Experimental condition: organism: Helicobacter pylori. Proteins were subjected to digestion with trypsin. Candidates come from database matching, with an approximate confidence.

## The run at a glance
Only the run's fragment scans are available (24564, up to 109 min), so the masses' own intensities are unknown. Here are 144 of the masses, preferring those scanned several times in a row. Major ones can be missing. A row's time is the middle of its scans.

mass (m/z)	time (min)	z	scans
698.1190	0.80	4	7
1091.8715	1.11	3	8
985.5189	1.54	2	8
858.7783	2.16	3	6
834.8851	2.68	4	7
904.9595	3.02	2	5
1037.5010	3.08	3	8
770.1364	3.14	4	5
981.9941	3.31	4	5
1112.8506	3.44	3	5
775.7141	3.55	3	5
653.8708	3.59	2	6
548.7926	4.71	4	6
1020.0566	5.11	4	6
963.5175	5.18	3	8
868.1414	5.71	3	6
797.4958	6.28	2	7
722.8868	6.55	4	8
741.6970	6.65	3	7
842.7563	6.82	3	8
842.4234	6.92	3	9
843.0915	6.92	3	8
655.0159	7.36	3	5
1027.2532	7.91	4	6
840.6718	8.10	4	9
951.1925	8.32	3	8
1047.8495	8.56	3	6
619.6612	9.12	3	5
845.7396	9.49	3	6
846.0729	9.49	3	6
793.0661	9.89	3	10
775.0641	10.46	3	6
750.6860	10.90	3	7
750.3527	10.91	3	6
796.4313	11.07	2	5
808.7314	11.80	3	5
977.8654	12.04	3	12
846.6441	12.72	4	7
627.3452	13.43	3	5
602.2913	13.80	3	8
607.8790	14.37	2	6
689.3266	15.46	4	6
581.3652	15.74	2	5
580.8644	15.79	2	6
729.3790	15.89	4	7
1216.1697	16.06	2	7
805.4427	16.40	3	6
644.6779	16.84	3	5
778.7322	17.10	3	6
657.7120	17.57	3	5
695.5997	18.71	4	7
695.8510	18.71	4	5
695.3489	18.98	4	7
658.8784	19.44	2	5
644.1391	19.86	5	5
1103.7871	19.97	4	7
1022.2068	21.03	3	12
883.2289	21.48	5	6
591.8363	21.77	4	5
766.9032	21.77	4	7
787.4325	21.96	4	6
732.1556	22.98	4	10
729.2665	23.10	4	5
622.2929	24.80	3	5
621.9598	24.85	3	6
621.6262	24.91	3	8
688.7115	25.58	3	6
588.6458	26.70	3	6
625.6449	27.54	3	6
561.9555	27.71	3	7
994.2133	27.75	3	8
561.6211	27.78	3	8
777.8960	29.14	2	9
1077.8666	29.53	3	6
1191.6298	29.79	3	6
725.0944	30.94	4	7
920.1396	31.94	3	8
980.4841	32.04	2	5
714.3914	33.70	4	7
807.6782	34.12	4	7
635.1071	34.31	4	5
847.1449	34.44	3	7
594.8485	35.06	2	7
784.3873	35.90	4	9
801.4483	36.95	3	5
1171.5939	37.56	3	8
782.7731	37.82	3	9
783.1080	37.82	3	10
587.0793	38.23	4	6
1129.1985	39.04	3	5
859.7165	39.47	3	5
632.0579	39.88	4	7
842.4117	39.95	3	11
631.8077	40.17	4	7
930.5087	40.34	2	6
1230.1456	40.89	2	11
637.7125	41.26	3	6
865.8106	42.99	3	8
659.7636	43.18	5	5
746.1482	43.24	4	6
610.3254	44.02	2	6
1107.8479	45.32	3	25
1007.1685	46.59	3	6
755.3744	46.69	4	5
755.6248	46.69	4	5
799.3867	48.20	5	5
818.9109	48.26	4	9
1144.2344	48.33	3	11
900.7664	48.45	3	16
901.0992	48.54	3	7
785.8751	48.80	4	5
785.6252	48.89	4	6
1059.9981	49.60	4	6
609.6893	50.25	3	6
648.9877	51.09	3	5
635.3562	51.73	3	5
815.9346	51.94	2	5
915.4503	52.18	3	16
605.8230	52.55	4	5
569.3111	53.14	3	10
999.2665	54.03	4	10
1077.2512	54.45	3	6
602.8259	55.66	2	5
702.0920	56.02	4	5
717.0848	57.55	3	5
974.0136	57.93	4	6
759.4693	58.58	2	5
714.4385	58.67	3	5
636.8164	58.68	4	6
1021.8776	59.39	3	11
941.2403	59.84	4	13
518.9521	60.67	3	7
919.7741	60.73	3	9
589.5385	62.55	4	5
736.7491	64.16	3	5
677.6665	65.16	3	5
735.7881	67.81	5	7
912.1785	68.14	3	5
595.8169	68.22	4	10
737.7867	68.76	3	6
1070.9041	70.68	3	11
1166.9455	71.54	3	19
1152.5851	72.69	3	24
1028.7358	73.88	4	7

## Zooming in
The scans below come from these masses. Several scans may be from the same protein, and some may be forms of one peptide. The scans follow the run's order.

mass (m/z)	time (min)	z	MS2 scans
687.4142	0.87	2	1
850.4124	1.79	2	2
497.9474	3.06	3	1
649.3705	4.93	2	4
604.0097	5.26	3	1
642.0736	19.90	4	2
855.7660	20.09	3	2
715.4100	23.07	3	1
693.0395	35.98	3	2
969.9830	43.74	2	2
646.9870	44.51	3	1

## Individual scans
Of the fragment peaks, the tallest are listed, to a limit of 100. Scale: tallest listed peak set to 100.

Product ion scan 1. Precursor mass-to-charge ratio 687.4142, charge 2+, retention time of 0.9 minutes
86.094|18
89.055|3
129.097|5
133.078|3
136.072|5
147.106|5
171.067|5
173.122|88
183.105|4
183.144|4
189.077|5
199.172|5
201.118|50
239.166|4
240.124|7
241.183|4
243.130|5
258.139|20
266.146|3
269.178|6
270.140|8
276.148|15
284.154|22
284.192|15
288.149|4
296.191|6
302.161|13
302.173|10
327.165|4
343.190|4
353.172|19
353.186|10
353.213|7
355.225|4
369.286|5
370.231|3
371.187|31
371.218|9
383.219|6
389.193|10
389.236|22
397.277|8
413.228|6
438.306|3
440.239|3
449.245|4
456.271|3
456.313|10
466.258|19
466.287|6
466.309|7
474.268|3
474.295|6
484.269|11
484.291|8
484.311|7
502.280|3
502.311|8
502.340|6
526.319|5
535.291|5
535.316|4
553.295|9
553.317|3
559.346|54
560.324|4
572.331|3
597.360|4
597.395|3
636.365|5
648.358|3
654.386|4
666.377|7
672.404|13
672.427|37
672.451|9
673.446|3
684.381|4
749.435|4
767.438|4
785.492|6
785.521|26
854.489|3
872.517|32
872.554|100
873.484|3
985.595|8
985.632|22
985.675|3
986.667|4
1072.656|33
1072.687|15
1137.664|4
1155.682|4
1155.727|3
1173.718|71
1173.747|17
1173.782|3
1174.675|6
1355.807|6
Interpreted peaks:
389.24 → y3 +IEK
559.35 → y5 +GL
672.43 → y6 +L
785.52 → y7 +I
872.55 → y8 +S
985.63 → y9 +L
1072.66 → y10 +S
1173.72 → y11 +T
302.17 → b3 +SIT
502.28 → b5 +SL
872.52 → b9
985.60 → b10 +L
484.31 → y4-H2O
1155.68 → y11-H2O
371.19 → b4-H2O
484.27 → b5-H2O
684.38 → b7-H2O
854.49 → b9-H2O
474.30 → a5
86.09 → Imm-L/I
Match: SITSLSILGLIEK (confident, 99%)
From: Peptide ABC transporter ATP-binding protein (BIZ48_00915, A0A1Q9JBD3)

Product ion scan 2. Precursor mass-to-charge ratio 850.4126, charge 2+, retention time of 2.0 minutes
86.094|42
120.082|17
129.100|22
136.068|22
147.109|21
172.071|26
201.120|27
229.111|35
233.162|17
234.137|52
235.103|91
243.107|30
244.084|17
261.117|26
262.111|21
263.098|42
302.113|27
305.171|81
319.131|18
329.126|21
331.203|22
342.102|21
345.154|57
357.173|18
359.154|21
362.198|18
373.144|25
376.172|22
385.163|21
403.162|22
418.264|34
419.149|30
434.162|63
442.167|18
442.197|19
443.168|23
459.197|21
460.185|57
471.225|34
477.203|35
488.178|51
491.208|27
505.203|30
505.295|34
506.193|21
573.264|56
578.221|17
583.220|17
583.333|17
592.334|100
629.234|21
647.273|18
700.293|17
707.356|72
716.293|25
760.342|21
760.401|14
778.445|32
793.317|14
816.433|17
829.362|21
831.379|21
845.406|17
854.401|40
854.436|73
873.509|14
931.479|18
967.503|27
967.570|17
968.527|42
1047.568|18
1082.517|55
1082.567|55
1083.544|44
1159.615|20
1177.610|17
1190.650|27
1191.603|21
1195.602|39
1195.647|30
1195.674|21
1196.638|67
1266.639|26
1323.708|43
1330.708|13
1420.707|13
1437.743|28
Interpreted peaks:
418.26 → y4
505.30 → y5 +S
592.33 → y6 +S
707.36 → y7 +D
854.44 → y8 +F
967.50 → y9 +L
1082.52 → y10 +D
1195.60 → y11 +L
1266.64 → y12 +A
1437.74 → y14 +NG
263.10 → b2 +DF
434.16 → b4 +NG
505.20 → b5 +A
129.10 → y1-H2O
1177.61 → y11-H2O
1420.71 → y14-NH3
488.18 → b5-NH3
716.29 → b7-NH3
829.36 → b8-NH3
235.10 → a2
477.20 → a5
243.11 → int NGA
357.17 → int GALD
491.21 → int DLFD
86.09 → Imm-L/I
120.08 → Imm-F
Match: DFNGALDLFDSSIASK (confident, 99%)
From: Anaphase-promoting protein (F7218_03060, A0A7K1NZI2)

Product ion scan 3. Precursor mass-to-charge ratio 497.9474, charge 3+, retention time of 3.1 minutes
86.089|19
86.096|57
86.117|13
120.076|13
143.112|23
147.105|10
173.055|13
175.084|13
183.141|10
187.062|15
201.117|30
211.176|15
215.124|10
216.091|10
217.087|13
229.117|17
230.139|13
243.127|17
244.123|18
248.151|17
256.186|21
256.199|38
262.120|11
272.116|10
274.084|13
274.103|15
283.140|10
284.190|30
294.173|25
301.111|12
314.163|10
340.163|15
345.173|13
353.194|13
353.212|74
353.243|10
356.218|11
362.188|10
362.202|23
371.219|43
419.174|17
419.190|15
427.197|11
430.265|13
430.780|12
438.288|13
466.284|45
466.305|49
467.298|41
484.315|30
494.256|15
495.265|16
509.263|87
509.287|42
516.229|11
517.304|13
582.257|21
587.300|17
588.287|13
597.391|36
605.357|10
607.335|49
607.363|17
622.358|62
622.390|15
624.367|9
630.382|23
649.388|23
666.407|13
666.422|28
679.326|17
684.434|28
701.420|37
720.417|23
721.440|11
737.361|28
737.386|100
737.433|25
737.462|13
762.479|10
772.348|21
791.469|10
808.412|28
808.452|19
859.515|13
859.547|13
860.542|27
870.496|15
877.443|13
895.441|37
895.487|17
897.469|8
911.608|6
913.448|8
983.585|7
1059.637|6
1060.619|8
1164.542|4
Interpreted peaks:
362.20 → y3 +NTK
509.26 → y4 +F
622.36 → y5 +L
737.39 → y6 +D
808.41 → y7 +A
895.44 → y8 +S
484.32 → b4
597.39 → b5 +L
684.43 → b6 +S
870.50 → b8 +AD
983.59 → b9 +L
345.17 → y3-NH3
877.44 → y8-H2O
353.21 → b3-H2O
466.31 → b4-H2O
666.42 → b6-H2O
737.46 → b7-H2O
256.20 → a2
274.10 → int SAD
86.10 → Imm-L/I
Match: [+57.0215]-LISILSADLFNTK (leaning, 65%)
From: Uncharacterized protein (C2842_07615, A0AAC8N3F4), if the peptide is right

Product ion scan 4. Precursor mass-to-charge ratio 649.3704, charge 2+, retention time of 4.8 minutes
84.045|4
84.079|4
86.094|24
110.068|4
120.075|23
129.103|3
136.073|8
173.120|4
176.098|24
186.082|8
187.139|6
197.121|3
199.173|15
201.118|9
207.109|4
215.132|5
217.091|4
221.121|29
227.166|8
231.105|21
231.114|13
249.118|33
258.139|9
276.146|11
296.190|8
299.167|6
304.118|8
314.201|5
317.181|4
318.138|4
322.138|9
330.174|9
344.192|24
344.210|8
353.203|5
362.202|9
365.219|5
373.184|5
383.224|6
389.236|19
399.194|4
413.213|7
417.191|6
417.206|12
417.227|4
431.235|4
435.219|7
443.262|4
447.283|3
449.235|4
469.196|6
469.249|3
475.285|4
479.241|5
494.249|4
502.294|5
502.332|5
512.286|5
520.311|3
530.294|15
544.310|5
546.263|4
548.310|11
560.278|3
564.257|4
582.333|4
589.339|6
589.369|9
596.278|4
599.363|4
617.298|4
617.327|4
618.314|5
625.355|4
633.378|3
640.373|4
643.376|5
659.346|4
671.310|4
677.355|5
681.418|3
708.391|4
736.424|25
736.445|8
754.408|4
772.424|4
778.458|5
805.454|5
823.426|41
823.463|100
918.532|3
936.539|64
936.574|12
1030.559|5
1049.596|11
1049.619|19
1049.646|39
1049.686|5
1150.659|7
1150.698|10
Interpreted peaks:
389.24 → y3 +LEK
502.33 → y4 +L
736.42 → y6 +FS
823.46 → y7 +S
936.54 → y8 +L
1049.62 → y9 +I
1150.66 → y10 +T
362.20 → b3 +FTI
475.29 → b4 +L
129.10 → y1-H2O
805.45 → y7-H2O
918.53 → y8-H2O
231.11 → b2-H2O
344.19 → b3-H2O
544.31 → b5-H2O
640.37 → precursor-H2O^2
322.14 → int SFS
435.22 → int LSFS
84.05 → Imm-E-H2O
84.08 → Imm-K-NH3
86.09 → Imm-L/I
Match: FTILSFSLLEK (confident, 99%)
From: Uncharacterized protein (C2842_07615, A0AAC8N3F4)

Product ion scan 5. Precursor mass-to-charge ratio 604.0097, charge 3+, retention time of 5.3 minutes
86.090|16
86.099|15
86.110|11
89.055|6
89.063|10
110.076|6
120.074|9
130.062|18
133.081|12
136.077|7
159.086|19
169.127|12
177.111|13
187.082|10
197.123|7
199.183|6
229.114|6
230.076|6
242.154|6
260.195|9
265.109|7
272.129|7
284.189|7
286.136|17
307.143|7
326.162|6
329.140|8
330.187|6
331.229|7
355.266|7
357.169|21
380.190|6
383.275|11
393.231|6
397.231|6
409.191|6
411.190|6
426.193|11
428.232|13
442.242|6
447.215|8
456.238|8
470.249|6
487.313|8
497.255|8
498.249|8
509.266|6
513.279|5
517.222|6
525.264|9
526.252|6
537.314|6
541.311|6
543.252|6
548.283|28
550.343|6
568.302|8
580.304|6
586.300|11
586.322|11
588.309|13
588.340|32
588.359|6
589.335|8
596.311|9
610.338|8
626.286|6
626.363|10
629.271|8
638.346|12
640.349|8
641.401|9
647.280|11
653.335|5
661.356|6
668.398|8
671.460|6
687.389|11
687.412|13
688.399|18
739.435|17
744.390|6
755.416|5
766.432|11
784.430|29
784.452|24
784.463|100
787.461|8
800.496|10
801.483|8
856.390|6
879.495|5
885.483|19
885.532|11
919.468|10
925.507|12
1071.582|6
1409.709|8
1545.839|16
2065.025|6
Interpreted peaks:
260.20 → y2 +LK
588.34 → y6
687.41 → y7 +V
784.45 → y8 +P
1071.58 → y10 +WT
668.40 → b7
739.44 → b8 +A
925.51 → b9 +W
766.43 → y8-H2O
755.42 → y15-NH3^2
537.31 → b6-H2O
86.10 → Imm-L/I
Match: IGIVN[+0.9840]GLAWTPVGGDVLK (leaning, 80%)
From: Lon protease (lon, P55995), if the peptide is right

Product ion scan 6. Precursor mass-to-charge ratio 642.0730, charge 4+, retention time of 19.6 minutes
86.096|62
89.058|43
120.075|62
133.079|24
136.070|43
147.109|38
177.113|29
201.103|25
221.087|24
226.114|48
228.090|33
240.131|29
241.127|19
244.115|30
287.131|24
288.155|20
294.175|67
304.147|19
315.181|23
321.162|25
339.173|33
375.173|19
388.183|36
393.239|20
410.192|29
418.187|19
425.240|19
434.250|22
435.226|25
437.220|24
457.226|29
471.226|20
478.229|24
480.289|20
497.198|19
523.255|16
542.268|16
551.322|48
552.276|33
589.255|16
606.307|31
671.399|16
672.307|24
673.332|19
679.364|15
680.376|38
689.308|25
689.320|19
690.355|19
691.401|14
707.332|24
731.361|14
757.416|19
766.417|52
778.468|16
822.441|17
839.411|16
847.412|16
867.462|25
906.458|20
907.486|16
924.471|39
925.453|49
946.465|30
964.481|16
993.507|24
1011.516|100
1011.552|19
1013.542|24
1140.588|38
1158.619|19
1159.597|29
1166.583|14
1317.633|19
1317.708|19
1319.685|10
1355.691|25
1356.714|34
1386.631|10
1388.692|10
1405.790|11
Interpreted peaks:
480.29 → y4
551.32 → y5 +A
679.36 → y6 +Q
766.42 → y7 +S
867.46 → y8 +T
924.47 → y9 +G
1011.52 → y10 +S
478.23 → b5
707.33 → b7 +QT
964.48 → b10 +IGS
906.46 → y9-H2O
993.51 → y10-H2O
1140.59 → y11-H2O
606.31 → y12-H2O^2
1386.63 → y14-NH3
589.26 → b6-NH3
689.32 → b7-H2O
946.47 → b10-H2O
388.18 → int SAQT
86.10 → Imm-L/I
Match: YGVSAQTIGSVVSSAFSGTSQASVFK (fairly confident, 90%)
From: Efflux RND transporter permease subunit HefC (hefC, A0A7K1P0W8)

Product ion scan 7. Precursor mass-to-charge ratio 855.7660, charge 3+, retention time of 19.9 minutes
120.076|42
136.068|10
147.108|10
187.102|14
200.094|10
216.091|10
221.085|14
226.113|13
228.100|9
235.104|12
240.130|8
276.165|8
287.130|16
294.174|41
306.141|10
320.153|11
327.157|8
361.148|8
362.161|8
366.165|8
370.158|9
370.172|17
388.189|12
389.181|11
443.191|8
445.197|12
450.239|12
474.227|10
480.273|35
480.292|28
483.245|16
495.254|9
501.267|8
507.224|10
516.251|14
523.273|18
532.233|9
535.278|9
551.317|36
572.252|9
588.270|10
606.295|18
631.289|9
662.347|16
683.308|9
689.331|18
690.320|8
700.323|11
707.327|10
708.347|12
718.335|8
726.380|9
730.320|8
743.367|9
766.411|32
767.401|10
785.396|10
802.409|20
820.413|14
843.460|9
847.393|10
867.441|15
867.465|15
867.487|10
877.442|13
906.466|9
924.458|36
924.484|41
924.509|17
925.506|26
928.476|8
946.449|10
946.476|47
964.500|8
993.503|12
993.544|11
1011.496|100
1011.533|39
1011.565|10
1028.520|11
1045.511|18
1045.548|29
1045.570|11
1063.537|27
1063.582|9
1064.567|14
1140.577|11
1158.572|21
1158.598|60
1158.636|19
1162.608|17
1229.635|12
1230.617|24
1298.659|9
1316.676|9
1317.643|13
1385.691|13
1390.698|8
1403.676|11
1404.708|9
Same neutral mass as scan 6, at another charge and at about the same time. The peaks in common include scan 6's b7, y5, y7, y8, y9 and y10.
Interpreted peaks:
480.27 → y4
551.32 → y5 +A
276.17 → y5^2
766.41 → y7 +SQ
867.47 → y8 +T
924.48 → y9 +G
1011.50 → y10 +S
1158.57 → y11 +F
1229.64 → y12 +A
1403.68 → y14 +SS
606.30 → b6
707.33 → b7 +T
820.41 → b8 +I
877.44 → b9 +G
1063.54 → b11 +SV
1162.61 → b12 +V
662.35 → y6-NH3
906.47 → y9-H2O
993.50 → y10-H2O
1140.58 → y11-H2O
1298.66 → y13-H2O
1385.69 → y14-H2O
743.37 → y15-NH3^2
389.18 → b4-H2O
588.27 → b6-H2O
689.33 → b7-H2O
690.32 → b7-NH3
802.41 → b8-H2O
946.48 → b10-H2O
1045.55 → b11-H2O
1390.70 → b15-NH3
Match: YGVSAQTIGSVVSSAFSGTSQASVFK (confident, 99%)
From: Efflux RND transporter permease subunit HefC (hefC, A0A7K1P0W8)

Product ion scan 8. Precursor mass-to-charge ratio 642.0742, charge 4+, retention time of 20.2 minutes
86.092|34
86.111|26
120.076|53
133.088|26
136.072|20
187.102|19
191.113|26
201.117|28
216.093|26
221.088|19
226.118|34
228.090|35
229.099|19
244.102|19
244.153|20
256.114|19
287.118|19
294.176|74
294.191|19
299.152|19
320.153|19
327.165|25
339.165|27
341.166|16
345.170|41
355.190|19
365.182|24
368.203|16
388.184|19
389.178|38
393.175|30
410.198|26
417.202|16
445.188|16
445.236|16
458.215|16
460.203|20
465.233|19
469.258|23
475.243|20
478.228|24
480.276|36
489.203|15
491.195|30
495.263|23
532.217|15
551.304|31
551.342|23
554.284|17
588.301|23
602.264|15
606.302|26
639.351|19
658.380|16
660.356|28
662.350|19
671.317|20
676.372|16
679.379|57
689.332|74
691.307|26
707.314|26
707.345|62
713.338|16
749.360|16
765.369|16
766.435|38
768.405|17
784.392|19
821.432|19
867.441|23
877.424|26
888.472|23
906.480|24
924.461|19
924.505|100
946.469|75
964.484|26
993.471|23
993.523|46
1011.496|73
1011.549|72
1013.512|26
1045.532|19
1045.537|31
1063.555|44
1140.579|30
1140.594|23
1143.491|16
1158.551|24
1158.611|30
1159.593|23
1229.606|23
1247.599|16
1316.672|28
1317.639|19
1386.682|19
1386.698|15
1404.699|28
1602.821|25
The same precursor as scan 6. Recurring here: that scan's b5, b7, b10, y6, y9 and y10.
Interpreted peaks:
294.18 → y2 +FK
480.28 → y4 +SV
551.30 → y5 +A
679.38 → y6 +Q
867.44 → y8 +TS
924.46 → y9 +G
1011.50 → y10 +S
1158.55 → y11 +F
1229.61 → y12 +A
1316.67 → y13 +S
221.09 → b2 +YG
320.15 → b3 +V
478.23 → b5 +SA
707.35 → b7 +QT
877.42 → b9 +IG
964.48 → b10 +S
1063.56 → b11 +V
662.35 → y6-NH3
906.48 → y9-H2O
1140.58 → y11-H2O
606.30 → y12-H2O^2
389.18 → b4-H2O
689.33 → b7-H2O
946.47 → b10-H2O
1045.53 → b11-H2O
393.18 → int SSAF
136.07 → Imm-Y
Match: YGVSAQTIGSVVSSAFSGTSQASVFK (confident, 99%)
From: Efflux RND transporter permease subunit HefC (hefC, A0A7K1P0W8)

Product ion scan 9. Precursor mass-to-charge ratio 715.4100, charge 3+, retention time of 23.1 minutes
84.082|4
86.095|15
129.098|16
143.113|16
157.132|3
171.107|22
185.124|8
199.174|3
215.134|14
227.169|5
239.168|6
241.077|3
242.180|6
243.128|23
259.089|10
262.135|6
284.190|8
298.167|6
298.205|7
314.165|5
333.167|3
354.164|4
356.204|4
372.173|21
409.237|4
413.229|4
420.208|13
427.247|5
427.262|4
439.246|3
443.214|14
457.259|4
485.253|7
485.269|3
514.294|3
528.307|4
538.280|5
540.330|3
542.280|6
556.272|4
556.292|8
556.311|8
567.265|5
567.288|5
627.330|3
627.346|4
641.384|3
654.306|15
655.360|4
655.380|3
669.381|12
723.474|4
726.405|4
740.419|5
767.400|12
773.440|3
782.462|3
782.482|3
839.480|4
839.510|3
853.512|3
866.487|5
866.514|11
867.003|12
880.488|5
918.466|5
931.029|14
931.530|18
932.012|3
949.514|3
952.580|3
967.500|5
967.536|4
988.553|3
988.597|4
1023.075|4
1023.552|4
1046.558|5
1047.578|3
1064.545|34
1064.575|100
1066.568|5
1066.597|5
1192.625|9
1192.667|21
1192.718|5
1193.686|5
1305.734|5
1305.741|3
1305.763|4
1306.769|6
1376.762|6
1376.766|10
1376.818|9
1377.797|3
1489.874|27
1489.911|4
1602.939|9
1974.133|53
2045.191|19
Interpreted peaks:
262.14 → y2 +DK
420.21 → y4 +SA
567.29 → y5 +F
654.31 → y6 +S
767.40 → y7 +L
880.49 → y8 +L
967.50 → y9 +S
1064.58 → y10 +P
1192.67 → y11 +K
1305.74 → y12 +L
1376.77 → y13 +A
1489.87 → y14 +L
1602.94 → y15 +I
866.49 → y16^2 +E
931.03 → y17^2 +E
1974.13 → y18 +L
2045.19 → y19 +A
1023.08 → y19^2
542.28 → b5
655.36 → b6 +I
839.48 → b8 +LA
952.58 → b9 +L
949.51 → y9-H2O
1046.56 → y10-H2O
443.21 → int ALEE
84.08 → Imm-K-NH3
86.10 → Imm-L/I
931.53 → y17^2 13C
Match: VALEEILALKPSLLSFSADK (confident, 99%)
From: a variant or close relative of L-seryl-tRNA(Sec) selenium transferase (selA, A0A7K1NZG4)

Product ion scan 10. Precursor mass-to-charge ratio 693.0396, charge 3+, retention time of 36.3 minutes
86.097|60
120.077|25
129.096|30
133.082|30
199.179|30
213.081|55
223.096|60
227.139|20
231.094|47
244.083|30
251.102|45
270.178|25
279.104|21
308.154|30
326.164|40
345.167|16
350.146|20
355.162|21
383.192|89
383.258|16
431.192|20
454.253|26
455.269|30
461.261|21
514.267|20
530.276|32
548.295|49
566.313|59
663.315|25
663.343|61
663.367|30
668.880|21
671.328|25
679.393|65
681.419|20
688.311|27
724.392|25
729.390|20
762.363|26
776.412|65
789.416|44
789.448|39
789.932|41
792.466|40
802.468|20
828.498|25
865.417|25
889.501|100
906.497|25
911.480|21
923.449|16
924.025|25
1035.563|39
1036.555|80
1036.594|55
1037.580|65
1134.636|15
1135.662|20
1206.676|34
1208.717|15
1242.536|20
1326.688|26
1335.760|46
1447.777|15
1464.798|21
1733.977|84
Interpreted peaks:
548.30 → y5
663.34 → y6 +D
776.41 → y7 +L
889.50 → y8 +L
1036.56 → y9 +F
1206.68 → y11 +GL
789.42 → y14^2 +IEE
924.03 → y17^2 +LGV
231.09 → b2 +ET
383.19 → b4-H2O
724.39 → b7-H2O
270.18 → int LGV
86.10 → Imm-L/I
Match: ETLGVIEEGLFLLDSDAKK (fairly confident, 90%)
From: a variant or close relative of Anaphase-promoting protein (F7218_03060, A0A7K1NZI2)

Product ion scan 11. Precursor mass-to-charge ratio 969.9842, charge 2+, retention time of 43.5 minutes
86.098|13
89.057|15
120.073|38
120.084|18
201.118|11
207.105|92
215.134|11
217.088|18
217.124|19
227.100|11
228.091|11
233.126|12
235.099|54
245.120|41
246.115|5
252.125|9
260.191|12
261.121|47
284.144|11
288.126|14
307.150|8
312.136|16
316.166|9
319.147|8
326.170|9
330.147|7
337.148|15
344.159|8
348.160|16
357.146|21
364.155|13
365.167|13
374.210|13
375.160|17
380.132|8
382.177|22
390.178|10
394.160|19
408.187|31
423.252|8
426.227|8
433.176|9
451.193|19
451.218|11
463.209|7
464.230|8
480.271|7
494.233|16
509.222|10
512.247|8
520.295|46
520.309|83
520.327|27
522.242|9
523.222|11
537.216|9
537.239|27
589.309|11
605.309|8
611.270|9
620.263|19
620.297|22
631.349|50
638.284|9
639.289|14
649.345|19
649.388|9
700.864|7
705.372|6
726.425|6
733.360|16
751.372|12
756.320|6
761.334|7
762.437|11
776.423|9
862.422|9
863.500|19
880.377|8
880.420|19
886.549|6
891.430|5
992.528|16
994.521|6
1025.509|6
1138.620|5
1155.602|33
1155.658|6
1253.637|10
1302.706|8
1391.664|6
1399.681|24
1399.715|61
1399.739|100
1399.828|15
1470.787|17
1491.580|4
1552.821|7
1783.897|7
Interpreted peaks:
520.31 → y4
649.35 → y5 +E
762.44 → y6 +I
863.50 → y7 +T
992.53 → y8 +E
1155.60 → y9 +Y
1399.72 → y11 +PF
382.18 → b3 +SFF
631.35 → y5-H2O
451.19 → b4-H2O
522.24 → b5-H2O
316.17 → int APF
394.16 → int YET
638.28 → int PFYET
86.10 → Imm-L/I
Match: SFFSAPFYETIEPYLK (confident, 99%)
From: L-seryl-tRNA(Sec) selenium transferase (selA, A0A7K1NZG4)

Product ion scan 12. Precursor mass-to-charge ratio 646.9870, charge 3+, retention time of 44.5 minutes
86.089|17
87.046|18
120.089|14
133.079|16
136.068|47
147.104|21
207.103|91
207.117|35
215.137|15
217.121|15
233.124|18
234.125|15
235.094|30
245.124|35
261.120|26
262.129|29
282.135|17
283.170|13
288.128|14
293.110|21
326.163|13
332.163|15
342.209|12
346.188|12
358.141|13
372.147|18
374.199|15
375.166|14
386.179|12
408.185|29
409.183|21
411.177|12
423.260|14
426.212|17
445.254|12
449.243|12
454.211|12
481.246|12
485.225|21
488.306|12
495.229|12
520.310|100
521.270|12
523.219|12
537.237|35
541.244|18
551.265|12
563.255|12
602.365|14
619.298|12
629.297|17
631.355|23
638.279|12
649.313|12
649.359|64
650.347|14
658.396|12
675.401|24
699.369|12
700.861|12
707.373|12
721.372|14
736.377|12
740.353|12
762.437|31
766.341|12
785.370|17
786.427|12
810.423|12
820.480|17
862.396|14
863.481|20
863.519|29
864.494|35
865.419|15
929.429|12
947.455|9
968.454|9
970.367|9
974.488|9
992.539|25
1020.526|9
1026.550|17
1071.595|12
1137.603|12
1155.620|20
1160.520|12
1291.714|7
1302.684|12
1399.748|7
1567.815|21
Same neutral mass as scan 11, in a different charge state. Shared peaks include that scan's y4, y5, y6, y7 and y8.
Interpreted peaks:
423.26 → y3 +YLK
520.31 → y4 +P
649.36 → y5 +E
762.44 → y6 +I
863.48 → y7 +T
992.54 → y8 +E
1302.68 → y10 +FY
631.36 → y5-H2O
1137.60 → y9-H2O
619.30 → b6-H2O
766.34 → b7-H2O
929.43 → b8-H2O
207.12 → a2
537.24 → int PFYE
638.28 → int PFYET
Match: SFFSAPFYETIEPYLK (fairly confident, 90%)
From: L-seryl-tRNA(Sec) selenium transferase (selA, A0A7K1NZG4)

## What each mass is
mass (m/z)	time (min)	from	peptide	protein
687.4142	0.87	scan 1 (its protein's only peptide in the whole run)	SITSLSILGLIEK	Peptide ABC transporter ATP-binding protein (A0A1Q9JBD3) (rests on one peptide)
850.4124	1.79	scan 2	DFNGALDLFDSSIASK	Anaphase-promoting protein (A0A7K1NZI2)
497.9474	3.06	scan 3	[+57.0215]-LISILSADLFNTK (uncertain)	Uncharacterized protein (A0AAC8N3F4), if the peptide is right
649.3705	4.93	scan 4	FTILSFSLLEK	Uncharacterized protein (A0AAC8N3F4)
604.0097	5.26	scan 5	IGIVN[+0.9840]GLAWTPVGGDVLK (uncertain)	lon, if the peptide is right
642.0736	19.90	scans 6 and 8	YGVSAQTIGSVVSSAFSGTSQASVFK	hefC
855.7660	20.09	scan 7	YGVSAQTIGSVVSSAFSGTSQASVFK	hefC
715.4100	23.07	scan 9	VALEEILALKPSLLSFSADK	a variant or close relative of selA
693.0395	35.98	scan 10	ETLGVIEEGLFLLDSDAKK	a variant or close relative of Anaphase-promoting protein (A0A7K1NZI2)
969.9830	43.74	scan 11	SFFSAPFYETIEPYLK	selA
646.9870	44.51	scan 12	SFFSAPFYETIEPYLK	selA

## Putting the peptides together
- Scans 2 and 10: 2 peptides of Anaphase-promoting protein (F7218_03060, A0A7K1NZI2) or of its close relatives.
- Scans 9, 11 and 12: 2 peptides of L-seryl-tRNA(Sec) selenium transferase (selA, A0A7K1NZG4) or of its close relatives.